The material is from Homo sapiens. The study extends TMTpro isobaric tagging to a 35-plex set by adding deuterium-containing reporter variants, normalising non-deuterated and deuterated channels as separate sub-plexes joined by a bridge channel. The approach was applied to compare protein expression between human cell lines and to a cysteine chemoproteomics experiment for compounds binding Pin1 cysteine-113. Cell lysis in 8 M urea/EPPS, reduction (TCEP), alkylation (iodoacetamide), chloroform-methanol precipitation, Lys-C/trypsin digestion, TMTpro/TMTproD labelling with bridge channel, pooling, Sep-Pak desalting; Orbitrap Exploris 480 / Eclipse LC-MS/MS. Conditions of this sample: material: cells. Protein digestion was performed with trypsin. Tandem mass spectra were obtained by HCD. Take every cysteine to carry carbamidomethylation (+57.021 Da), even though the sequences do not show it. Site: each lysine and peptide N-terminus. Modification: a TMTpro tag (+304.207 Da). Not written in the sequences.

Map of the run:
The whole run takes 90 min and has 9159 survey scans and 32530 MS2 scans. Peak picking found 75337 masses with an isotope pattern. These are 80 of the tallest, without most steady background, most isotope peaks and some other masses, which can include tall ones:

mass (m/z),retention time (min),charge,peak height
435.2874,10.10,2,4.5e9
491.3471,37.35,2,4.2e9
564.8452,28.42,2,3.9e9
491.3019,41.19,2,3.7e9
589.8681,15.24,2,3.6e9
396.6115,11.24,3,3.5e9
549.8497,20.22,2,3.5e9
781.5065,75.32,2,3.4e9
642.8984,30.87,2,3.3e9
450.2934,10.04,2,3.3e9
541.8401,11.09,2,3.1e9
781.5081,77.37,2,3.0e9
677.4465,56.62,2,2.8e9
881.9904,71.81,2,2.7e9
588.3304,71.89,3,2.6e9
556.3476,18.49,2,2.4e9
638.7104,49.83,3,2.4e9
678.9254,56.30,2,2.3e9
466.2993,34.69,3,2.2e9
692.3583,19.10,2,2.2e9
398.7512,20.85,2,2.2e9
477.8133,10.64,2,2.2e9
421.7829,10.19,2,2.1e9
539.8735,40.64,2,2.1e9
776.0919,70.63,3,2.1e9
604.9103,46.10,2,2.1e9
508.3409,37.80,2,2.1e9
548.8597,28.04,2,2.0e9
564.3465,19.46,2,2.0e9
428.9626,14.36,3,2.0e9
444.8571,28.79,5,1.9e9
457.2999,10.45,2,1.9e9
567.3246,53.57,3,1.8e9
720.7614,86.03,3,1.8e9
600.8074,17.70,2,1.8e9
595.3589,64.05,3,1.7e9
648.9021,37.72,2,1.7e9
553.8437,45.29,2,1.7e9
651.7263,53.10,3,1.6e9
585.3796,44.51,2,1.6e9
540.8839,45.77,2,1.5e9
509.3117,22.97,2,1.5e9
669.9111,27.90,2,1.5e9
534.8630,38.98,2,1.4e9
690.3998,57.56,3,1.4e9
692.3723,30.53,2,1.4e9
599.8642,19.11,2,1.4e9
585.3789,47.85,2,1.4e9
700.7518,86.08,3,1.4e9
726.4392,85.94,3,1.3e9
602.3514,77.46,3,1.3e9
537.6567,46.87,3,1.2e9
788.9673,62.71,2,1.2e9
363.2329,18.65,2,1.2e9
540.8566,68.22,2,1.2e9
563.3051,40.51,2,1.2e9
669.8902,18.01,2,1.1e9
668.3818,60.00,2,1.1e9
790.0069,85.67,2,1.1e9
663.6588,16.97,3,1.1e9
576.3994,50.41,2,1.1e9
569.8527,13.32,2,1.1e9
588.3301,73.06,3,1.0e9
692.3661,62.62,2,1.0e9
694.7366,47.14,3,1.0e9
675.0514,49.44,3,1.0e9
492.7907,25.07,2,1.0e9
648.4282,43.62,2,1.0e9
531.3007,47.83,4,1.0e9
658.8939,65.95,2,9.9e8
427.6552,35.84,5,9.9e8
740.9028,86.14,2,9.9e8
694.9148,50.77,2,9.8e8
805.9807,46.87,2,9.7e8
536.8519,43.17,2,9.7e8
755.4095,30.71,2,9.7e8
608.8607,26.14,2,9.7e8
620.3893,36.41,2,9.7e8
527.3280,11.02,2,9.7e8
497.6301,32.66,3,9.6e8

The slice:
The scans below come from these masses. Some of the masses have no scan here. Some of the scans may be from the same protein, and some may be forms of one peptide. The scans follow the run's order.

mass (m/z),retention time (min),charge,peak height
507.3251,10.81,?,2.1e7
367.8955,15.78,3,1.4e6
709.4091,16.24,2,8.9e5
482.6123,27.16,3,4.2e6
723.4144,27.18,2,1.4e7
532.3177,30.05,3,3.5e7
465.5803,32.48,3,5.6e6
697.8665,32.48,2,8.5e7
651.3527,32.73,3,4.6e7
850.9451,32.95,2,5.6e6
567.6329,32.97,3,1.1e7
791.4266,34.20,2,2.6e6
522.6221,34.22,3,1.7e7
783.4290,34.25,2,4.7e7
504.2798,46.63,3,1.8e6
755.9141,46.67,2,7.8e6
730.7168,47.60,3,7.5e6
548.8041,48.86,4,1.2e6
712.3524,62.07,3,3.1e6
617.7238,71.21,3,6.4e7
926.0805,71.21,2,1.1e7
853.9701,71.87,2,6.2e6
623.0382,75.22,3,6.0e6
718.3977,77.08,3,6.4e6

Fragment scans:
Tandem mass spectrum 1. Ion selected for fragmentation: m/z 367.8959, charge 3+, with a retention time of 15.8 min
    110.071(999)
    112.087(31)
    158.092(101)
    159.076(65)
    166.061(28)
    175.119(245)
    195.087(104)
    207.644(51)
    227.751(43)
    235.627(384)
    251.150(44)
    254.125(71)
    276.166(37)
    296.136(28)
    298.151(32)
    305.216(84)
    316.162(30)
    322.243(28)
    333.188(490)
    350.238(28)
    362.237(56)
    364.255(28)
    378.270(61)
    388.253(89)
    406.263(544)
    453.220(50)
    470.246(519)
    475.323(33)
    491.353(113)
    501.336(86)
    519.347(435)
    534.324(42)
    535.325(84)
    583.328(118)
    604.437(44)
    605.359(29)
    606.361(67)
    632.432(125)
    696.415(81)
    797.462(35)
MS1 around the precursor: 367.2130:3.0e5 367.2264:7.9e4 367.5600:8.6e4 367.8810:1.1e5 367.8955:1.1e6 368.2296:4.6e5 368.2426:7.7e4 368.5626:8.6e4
Candidates:
* TLLHGTR (confidence 99%)
Protein: E3 ubiquitin-protein ligase BRE1A (RNF20, Q5VTR2)
Peak assignments: y1 (175.119); y2 (276.166); y3 (333.188); y4 (470.246); y4 2+ (235.627); y5 (583.328); y6 (696.415); b1 (406.263); b2 (519.347); b3 (632.432); y1-NH3 (158.092); y3-NH3 (316.162); y4-NH3 (453.220); b2-H2O (501.336); a1 (378.270); a2 (491.353); a3 (604.437); int(GT) (159.076); int(HG) (195.087); int(LH) (251.150); int(HGT) (296.136); immonium H (110.071); immonium R-NH3 (112.087); intact tag (305.216)

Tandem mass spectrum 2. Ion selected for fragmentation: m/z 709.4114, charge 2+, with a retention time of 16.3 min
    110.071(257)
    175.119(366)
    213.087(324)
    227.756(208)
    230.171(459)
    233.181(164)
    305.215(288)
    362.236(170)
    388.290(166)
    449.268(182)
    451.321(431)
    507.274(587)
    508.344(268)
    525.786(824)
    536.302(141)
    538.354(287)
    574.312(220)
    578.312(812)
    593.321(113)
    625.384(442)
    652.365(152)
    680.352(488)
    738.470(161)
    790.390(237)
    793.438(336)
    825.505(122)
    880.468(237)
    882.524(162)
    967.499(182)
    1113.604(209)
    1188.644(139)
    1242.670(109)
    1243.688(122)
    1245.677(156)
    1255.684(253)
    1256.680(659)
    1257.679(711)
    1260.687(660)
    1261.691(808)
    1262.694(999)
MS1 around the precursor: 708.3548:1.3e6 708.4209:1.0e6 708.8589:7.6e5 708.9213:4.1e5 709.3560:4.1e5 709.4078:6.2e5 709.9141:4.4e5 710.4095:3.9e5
Candidates:
* GSSGSLSSK (confidence 99%)
Protein: Terminal uridylyltransferase 7 (TUT7, Q5VYS8)
Peak assignments: y1 (451.321); y2 (538.354); y3 (625.384); y4 (738.470); y5 (825.505); y6 (882.524); b1 (362.236); b2 (449.268); b3 (536.302); b4 (593.321); b5 (680.352); b6 (793.438); b7 (880.468); b8 (967.499); intact tag (305.215)

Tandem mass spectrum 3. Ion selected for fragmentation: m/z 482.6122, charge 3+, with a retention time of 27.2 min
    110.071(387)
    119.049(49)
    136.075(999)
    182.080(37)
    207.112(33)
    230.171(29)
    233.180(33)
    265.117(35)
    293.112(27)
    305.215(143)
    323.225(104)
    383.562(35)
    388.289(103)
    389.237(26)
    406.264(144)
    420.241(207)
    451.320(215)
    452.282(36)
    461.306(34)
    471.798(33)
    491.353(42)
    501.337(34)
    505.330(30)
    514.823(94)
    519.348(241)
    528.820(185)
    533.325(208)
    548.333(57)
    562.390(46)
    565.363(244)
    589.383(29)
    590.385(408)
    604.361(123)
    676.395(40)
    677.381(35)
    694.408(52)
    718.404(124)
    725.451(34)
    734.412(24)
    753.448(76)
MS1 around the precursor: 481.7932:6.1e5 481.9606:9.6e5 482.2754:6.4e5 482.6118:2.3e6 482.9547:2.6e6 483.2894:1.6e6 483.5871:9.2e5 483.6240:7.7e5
Candidates:
* DIANYNK (confidence 99%)
Protein: Transmembrane 9 superfamily member 4 (TM9SF4, Q92544)
Peak assignments: y1 (451.320); y2 (565.363); b1 (420.241); b2 (533.325); b3 (604.361); b4 (718.404); y2-NH3 (548.333); a2 (505.330); immonium Y (136.075); intact tag (305.215)

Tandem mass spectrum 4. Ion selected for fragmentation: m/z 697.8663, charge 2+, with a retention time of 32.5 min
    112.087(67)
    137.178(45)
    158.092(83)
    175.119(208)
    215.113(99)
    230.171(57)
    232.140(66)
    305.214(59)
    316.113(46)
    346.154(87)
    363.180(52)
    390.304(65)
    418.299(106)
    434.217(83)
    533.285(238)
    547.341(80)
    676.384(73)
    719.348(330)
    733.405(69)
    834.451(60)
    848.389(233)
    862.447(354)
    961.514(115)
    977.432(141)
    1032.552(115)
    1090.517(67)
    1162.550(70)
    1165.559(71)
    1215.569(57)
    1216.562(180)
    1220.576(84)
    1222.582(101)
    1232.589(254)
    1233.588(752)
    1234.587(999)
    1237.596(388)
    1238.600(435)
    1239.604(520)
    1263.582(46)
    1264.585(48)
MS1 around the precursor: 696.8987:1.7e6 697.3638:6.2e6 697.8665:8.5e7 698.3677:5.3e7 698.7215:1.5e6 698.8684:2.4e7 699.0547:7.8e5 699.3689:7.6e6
Candidates:
* LEEGEVAMGR (confidence 99%)
Protein: Protein RRP5 homolog (PDCD11, Q14690)
Peak assignments: y1 (175.119); y2 (232.140); y3 (363.180); y4 (434.217); y5 (533.285); y7 (719.348); y8 (848.389); y9 (977.432); b1 (418.299); b2 (547.341); b3 (676.384); b4 (733.405); b5 (862.447); b6 (961.514); b7 (1032.552); y1-NH3 (158.092); y2-NH3 (215.113); y3-NH3 (346.154); a1 (390.304); a5 (834.451); int(EEG) (316.113); immonium R-NH3 (112.087); intact tag (305.214)

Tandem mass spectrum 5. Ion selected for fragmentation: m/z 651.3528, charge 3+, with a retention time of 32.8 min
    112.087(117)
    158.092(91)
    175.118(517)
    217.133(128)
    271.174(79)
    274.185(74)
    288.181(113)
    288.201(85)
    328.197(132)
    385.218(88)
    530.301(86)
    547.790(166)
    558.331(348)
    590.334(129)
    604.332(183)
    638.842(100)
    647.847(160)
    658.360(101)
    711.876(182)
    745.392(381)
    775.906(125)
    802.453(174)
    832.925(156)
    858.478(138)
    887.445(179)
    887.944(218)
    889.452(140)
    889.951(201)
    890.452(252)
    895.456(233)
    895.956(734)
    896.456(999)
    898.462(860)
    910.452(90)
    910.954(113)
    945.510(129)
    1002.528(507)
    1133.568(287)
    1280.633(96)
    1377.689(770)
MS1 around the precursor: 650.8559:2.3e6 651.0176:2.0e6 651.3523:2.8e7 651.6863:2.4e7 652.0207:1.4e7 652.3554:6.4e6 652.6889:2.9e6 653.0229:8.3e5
Candidates:
* NRPFMGSISQQNIR (confidence 99%)
Protein: PIH1 domain-containing protein 1 (PIH1D1, Q9NWS0)
Peak assignments: y1 (175.118); y2 (288.201); y4 (530.301); y5 (658.360); y6 (745.392); y7 (858.478); y8 (945.510); y9 (1002.528); y10 (1133.568); y11 (1280.633); y12 (1377.689); b2 2+ (288.181); b7 2+ (547.790); b8 2+ (604.332); b9 2+ (647.847); b10 2+ (711.876); b11 2+ (775.906); b12 2+ (832.925); y1-NH3 (158.092); y2-NH3 (271.174); y3-NH3 (385.218); b2-NH3 (558.331); b3-NH3 2+ (328.197); b4-NH3 (802.453); b9-H2O 2+ (638.842); immonium R-NH3 (112.087)

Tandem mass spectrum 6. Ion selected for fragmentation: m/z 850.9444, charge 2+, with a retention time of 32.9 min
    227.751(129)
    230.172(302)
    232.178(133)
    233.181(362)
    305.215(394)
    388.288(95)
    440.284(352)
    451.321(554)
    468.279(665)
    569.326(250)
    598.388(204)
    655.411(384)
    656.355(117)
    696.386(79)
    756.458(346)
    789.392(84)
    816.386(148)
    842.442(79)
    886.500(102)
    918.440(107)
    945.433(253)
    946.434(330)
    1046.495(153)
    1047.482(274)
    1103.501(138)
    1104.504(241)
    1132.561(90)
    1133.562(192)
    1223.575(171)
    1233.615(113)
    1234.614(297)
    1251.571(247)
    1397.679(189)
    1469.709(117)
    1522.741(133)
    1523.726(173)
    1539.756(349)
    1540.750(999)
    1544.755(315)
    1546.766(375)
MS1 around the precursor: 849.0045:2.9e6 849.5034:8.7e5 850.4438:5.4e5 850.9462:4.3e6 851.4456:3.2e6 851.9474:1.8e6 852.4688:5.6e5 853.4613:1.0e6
Candidates:
* YTSCETGFK (confidence 99%)
Protein: Cytosolic purine 5'-nucleotidase (NT5C2, P49902)
Peak assignments: y1 (451.321); y2 (598.388); y3 (655.411); y4 (756.458); y7 (1132.561); y8 (1233.615); b1 (468.279); b2 (569.326); b3 (656.355); b4 (816.386); b5 (945.433); b7 (1103.501); a1 (440.284); intact tag (305.215)

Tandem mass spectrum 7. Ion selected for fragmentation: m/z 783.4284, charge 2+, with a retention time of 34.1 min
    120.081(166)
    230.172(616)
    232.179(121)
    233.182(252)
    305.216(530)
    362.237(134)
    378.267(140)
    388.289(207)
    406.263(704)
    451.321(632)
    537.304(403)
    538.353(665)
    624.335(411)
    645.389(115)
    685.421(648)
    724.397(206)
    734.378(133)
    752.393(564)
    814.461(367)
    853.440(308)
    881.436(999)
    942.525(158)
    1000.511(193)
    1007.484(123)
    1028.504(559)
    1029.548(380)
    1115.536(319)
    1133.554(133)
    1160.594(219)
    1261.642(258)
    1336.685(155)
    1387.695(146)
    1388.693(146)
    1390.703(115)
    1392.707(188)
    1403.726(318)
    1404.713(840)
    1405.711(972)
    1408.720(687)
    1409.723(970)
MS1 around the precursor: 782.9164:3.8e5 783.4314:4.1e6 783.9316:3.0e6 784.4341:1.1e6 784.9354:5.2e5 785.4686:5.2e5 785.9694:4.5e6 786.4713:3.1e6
Candidates:
* TMSQEFSK (confidence 99%)
Protein: E3 ubiquitin-protein ligase BRE1A (RNF20, Q5VTR2)
Peak assignments: y1 (451.321); y2 (538.353); y3 (685.421); y4 (814.461); y5 (942.525); y6 (1029.548); y7 (1160.594); b1 (406.263); b2 (537.304); b3 (624.335); b4 (752.393); b5 (881.436); b6 (1028.504); b7 (1115.536); b4-H2O (734.378); a1 (378.267); a4 (724.397); a5 (853.440); a6 (1000.511); immonium F (120.081); intact tag (305.216)

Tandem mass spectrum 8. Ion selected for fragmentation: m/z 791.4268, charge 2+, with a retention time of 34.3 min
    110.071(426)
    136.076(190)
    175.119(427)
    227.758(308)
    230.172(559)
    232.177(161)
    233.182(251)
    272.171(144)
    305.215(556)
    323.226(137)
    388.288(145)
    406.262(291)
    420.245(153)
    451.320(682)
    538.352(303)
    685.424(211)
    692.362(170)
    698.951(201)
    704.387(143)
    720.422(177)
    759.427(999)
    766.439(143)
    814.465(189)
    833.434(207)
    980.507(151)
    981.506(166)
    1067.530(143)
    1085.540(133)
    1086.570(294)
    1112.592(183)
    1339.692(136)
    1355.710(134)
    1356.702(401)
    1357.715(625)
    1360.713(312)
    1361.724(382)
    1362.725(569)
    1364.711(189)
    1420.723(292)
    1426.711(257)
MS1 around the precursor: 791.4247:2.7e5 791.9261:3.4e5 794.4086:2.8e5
Against scan 7, the neutral mass is about 16.00 Da heavier. Shared peaks include that scan's b1, y1, y2, y3 and y4.
Candidates:
* TM[Oxidation]SQEFSK (confidence 90%)
Protein: E3 ubiquitin-protein ligase BRE1A (RNF20, Q5VTR2)
Peak assignments: y1 (451.320); y2 (538.352); y3 (685.424); y4 (814.465); b1 (406.262); y7-CH4SO (1112.592); b4-CH4SO (704.387); b5-CH4SO (833.434); b6-CH4SO (980.507); b7-CH4SO (1067.530); p-CH4SO 2+ (759.427); intact tag (305.215); b6-CH4SO iso1 (981.506)

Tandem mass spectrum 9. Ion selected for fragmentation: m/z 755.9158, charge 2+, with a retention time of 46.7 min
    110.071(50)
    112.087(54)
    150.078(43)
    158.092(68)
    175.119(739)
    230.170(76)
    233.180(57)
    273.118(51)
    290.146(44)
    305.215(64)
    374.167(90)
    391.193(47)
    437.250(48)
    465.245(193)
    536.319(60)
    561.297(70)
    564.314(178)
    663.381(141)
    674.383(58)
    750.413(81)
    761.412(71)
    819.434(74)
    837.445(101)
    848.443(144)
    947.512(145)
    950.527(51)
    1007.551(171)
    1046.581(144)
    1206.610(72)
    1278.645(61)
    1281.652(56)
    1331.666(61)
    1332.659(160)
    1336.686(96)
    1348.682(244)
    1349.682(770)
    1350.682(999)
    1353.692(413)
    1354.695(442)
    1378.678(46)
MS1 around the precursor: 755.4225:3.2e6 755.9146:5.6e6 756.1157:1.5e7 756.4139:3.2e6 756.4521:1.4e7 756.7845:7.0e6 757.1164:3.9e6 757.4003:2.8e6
Candidates:
* CVVSSLGITDR (confidence 99%)
Protein: Protein RRP5 homolog (PDCD11, Q14690)
Peak assignments: y1 (175.119); y2 (290.146); y3 (391.193); y5 (561.297); y6 (674.383); y7 (761.412); y8 (848.443); y9 (947.512); y10 (1046.581); b1 (465.245); b2 (564.314); b3 (663.381); b4 (750.413); b5 (837.445); b6 (950.527); b7 (1007.551); y1-NH3 (158.092); y2-NH3 (273.118); y3-NH3 (374.167); b5-H2O (819.434); a1 (437.250); a2 (536.319); immonium R-NH3 (112.087); intact tag (305.215)

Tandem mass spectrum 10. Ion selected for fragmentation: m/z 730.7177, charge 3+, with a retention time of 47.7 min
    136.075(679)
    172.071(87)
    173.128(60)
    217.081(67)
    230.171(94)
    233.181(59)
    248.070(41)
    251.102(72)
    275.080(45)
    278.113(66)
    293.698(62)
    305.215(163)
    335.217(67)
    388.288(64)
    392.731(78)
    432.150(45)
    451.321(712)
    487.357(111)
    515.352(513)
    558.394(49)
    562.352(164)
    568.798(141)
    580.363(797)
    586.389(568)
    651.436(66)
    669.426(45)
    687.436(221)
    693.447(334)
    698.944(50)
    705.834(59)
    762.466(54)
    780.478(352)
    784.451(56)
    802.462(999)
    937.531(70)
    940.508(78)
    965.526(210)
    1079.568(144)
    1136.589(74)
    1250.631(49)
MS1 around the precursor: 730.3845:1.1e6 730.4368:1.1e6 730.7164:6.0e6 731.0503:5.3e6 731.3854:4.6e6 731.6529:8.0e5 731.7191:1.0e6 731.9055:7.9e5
Candidates:
* PLATDYNGNCSLEK (confidence 99%)
Protein: NADH dehydrogenase [ubiquinone] 1 alpha subcomplex subunit 10, mitochondrial (NDUFA10, O95299)
Peak assignments: y1 (451.321); y2 (580.363); y3 (693.447); y4 (780.478); y5 (940.508); b2 (515.352); b3 (586.389); b4 (687.436); b5 (802.462); b6 (965.526); b7 (1079.568); b8 (1136.589); b9 (1250.631); y2-H2O (562.352); y4-H2O (762.466); b4-H2O (669.426); b5-H2O (784.451); a2 (487.357); a3 (558.394); a6 (937.531); int(NG) (172.071); int(TD) (217.081); int(CS) (248.070); int(NC) (275.080); int(YN) (278.113); immonium Y (136.075); intact tag (305.215)

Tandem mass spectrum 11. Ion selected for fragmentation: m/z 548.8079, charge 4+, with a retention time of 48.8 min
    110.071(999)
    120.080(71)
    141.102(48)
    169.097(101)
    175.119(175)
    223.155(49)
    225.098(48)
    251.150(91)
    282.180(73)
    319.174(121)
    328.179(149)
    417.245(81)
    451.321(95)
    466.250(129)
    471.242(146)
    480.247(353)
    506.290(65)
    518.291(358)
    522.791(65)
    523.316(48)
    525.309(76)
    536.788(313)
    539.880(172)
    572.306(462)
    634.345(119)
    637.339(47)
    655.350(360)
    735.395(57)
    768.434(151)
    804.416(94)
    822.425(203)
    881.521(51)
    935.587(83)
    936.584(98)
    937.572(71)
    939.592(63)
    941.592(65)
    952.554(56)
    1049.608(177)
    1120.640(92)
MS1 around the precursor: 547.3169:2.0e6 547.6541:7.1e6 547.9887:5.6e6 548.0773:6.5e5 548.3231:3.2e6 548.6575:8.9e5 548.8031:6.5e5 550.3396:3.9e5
Candidates:
* GSGQTSHLAPALLHTLER (confidence 99%)
Protein: ATPase family AAA domain-containing protein 2B (ATAD2B, Q9ULI0)
Peak assignments: y1 (175.119); y3 (417.245); y4 (518.291); y5 (655.350); y5 2+ (328.179); y6 (768.434); y7 (881.521); y8 (952.554); y9 (1049.608); y9 2+ (525.309); y10 (1120.640); b3 (506.290); b4 (634.345); b5 (735.395); b6 (822.425); b7 2+ (480.247); b8 2+ (536.788); b9 2+ (572.306); y5-H2O (637.339); y5-H2O 2+ (319.174); b6-H2O (804.416); b7-H2O 2+ (471.242); int(AP-CO) (141.102); int(AP) (169.097); int(HL-CO) (223.155); int(SH) (225.098); int(HL) (251.150); int(LAP) (282.180); immonium H (110.071)

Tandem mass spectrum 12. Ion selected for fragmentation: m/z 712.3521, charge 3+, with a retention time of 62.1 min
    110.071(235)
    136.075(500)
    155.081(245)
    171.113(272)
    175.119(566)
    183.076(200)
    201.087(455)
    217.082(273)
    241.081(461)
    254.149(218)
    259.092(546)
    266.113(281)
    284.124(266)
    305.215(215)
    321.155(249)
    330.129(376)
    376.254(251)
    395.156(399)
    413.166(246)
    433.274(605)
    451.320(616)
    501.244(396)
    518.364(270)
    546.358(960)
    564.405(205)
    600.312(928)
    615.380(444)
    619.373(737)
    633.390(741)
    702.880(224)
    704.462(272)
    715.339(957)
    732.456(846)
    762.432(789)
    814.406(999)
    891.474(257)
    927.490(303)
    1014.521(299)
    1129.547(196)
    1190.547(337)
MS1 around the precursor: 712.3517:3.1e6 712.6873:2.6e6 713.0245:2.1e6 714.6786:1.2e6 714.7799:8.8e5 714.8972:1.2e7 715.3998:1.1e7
Candidates:
* AGLSEEDDSLVDVYYR (confidence 99%)
Protein: Protein RRP5 homolog (PDCD11, Q14690)
Peak assignments: y1 (175.119); y3 (501.244); y4 (600.312); y5 (715.339); y6 (814.406); y7 (927.490); y8 (1014.521); y9 (1129.547); b1 (376.254); b2 (433.274); b3 (546.358); b4 (633.390); b5 (762.432); b6 (891.474); y2-NH3 (321.155); b4-H2O (615.380); b9-H2O (1190.547); a3 (518.364); int(GL) (171.113); int(SE) (217.082); int(EE-H2O) (241.081); int(EE) (259.092); immonium Y (136.075); intact tag (305.215)

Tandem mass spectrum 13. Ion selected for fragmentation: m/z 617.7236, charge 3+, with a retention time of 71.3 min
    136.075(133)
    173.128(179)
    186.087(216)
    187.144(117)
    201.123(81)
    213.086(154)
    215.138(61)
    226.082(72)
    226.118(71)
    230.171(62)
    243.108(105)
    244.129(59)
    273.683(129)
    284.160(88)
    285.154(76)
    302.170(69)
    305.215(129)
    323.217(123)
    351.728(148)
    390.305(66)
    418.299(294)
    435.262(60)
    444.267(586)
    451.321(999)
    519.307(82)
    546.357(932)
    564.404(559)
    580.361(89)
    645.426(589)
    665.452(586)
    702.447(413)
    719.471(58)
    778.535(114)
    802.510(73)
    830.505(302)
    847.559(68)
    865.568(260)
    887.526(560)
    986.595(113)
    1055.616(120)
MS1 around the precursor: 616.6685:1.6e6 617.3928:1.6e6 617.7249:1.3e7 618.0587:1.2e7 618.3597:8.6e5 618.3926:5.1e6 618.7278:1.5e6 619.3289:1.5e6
Candidates:
* LQVGQGVSLTLK (confidence 99%)
Protein: Protein RRP5 homolog (PDCD11, Q14690)
Peak assignments: y1 (451.321); y2 (564.404); y3 (665.452); y4 (778.535); y5 (865.568); b1 (418.299); b2 (546.357); b3 (645.426); b4 (702.447); b5 (830.505); b6 (887.526); b7 (986.595); y5-H2O (847.559); b8-H2O (1055.616); a1 (390.305); a5 (802.510); int(SL-CO) (173.128); int(GQ) (186.087); int(LT-CO) (187.144); int(SL) (201.123); int(LT) (215.138); int(GVS-H2O) (226.118); int(GQG) (243.108); int(GVS) (244.129); int(SLT-H2O) (284.160); int(QVG) (285.154); int(SLT) (302.170); intact tag (305.215)

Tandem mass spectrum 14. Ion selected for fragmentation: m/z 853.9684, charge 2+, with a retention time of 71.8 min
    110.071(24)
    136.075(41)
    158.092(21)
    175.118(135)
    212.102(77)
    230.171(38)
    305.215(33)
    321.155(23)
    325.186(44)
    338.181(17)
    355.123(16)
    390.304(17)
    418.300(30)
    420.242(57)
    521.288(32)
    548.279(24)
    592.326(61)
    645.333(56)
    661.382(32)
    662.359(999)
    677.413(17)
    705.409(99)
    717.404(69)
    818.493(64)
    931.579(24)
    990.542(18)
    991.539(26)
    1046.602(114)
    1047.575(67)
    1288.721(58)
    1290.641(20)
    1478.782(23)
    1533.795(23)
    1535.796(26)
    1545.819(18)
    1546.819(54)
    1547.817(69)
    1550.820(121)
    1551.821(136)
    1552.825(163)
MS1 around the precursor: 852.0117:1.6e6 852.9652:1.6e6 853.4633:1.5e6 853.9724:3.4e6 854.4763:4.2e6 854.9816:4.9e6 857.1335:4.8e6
Candidates:
* LQDLTDVQIMAR (confidence 90%)
Protein: SLAIN motif-containing protein 1 (SLAIN1, Q8ND83)
Peak assignments: y1 (175.118); y6 (717.404); y11 2+ (645.333); b1 (418.300); b3 (661.382); b6 (990.542); y1-NH3 (158.092); a1 (390.304); intact tag (305.215)

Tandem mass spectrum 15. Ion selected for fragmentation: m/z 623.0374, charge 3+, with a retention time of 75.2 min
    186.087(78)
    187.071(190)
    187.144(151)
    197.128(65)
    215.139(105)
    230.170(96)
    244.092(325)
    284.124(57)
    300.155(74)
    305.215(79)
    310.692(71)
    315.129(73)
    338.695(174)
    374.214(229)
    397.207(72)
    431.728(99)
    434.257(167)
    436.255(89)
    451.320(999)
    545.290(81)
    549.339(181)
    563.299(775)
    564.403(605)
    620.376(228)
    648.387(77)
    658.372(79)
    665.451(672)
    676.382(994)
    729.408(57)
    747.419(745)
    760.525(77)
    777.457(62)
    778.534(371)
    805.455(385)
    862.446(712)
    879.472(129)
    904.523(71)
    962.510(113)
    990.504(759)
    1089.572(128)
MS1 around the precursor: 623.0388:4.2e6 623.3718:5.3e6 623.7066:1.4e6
Candidates:
* EELADQVLTLK (confidence 99%)
Protein: E3 ubiquitin-protein ligase BRE1A (RNF20, Q5VTR2)
Peak assignments: y1 (451.320); y2 (564.403); y3 (665.451); y4 (778.534); b1 (434.257); b2 (563.299); b3 (676.382); b4 (747.419); b5 (862.446); b6 (990.504); b7 (1089.572); y4-H2O (760.525); b2-H2O (545.290); b3-H2O (658.372); b4-H2O (729.408); a3 (648.387); a6 (962.510); int(AD) (187.071); int(LT-CO) (187.144); int(LT-H2O) (197.128); int(LT) (215.139); int(DQ) (244.092); int(LAD) (300.155); int(ADQ) (315.129); intact tag (305.215)

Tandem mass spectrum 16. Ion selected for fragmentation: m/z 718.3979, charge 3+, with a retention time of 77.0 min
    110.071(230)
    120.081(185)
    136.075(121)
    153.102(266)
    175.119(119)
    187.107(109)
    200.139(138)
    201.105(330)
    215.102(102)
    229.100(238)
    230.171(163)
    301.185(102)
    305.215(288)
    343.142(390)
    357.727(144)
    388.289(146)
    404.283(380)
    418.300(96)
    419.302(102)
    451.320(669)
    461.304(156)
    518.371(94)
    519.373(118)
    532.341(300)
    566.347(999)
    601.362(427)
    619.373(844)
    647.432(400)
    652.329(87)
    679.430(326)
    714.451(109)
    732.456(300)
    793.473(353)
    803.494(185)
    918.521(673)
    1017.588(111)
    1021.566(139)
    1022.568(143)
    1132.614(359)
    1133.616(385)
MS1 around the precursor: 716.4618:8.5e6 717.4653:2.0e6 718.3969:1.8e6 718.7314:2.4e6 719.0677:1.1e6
Candidates:
* VGASLADVDPMNIDK (confidence 99%)
Protein: ATPase family AAA domain-containing protein 2B (ATAD2B, Q9ULI0)
Peak assignments: y1 (451.320); y2 (566.347); y3 (679.430); y4 (793.473); y6 (1021.566); b1 (404.283); b2 (461.304); b3 (532.341); b4 (619.373); b5 (732.456); b6 (803.494); b7 (918.521); b8 (1017.588); b9 (1132.614); b4-H2O (601.362); b5-H2O (714.451); int(DV-CO) (187.107); int(PM-CO) (201.105); int(DV) (215.102); int(PM) (229.100); int(PMN) (343.142); intact tag (305.215); y6 iso1 (1022.568); b9 iso1 (1133.616)

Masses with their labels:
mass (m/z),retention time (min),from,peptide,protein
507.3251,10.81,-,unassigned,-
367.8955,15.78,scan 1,TLLHGTR,RNF20
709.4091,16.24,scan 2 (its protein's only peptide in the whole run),GSSGSLSSK,TUT7 (rests on one peptide)
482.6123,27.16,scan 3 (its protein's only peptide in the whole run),DIANYNK,TM9SF4 (rests on one peptide)
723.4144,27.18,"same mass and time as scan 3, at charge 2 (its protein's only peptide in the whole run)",DIANYNK,TM9SF4 (rests on one peptide)
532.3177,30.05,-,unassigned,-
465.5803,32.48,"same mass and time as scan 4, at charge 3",LEEGEVAMGR,PDCD11
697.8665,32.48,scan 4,LEEGEVAMGR,PDCD11
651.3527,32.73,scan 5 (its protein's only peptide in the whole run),NRPFMGSISQQNIR,PIH1D1 (rests on one peptide)
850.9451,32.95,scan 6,YTSCETGFK,NT5C2
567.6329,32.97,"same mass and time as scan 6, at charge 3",YTSCETGFK,NT5C2
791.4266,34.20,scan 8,TM[Oxidation]SQEFSK,RNF20
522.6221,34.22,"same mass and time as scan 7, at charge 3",TMSQEFSK,RNF20
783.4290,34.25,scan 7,TMSQEFSK,RNF20
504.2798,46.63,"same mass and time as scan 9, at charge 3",CVVSSLGITDR,PDCD11
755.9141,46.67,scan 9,CVVSSLGITDR,PDCD11
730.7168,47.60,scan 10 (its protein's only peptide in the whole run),PLATDYNGNCSLEK,NDUFA10 (rests on one peptide)
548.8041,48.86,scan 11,GSGQTSHLAPALLHTLER,ATAD2B
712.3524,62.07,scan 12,AGLSEEDDSLVDVYYR,PDCD11
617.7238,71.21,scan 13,LQVGQGVSLTLK,PDCD11
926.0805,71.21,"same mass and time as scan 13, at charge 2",LQVGQGVSLTLK,PDCD11
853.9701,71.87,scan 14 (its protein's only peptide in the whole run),LQDLTDVQIMAR,SLAIN1 (rests on one peptide)
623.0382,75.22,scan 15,EELADQVLTLK,RNF20
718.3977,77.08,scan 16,VGASLADVDPMNIDK,ATAD2B

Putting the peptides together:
- Scans 1, 7, 8 and 15: 3 peptides of E3 ubiquitin-protein ligase BRE1A (RNF20, Q5VTR2). These scans cover residues 245-252, 407-413 and 782-792 of its 975 residues.
- Scans 4, 9, 12 and 13: 4 peptides of Protein RRP5 homolog (PDCD11, Q14690). These scans cover residues 151-161, 970-981, 1227-1236 and 1490-1505 of its 1871 residues.
- Scans 11 and 16: 2 peptides of ATPase family AAA domain-containing protein 2B (ATAD2B, Q9ULI0). These scans cover residues 381-395 and 776-793 of its 1458 residues.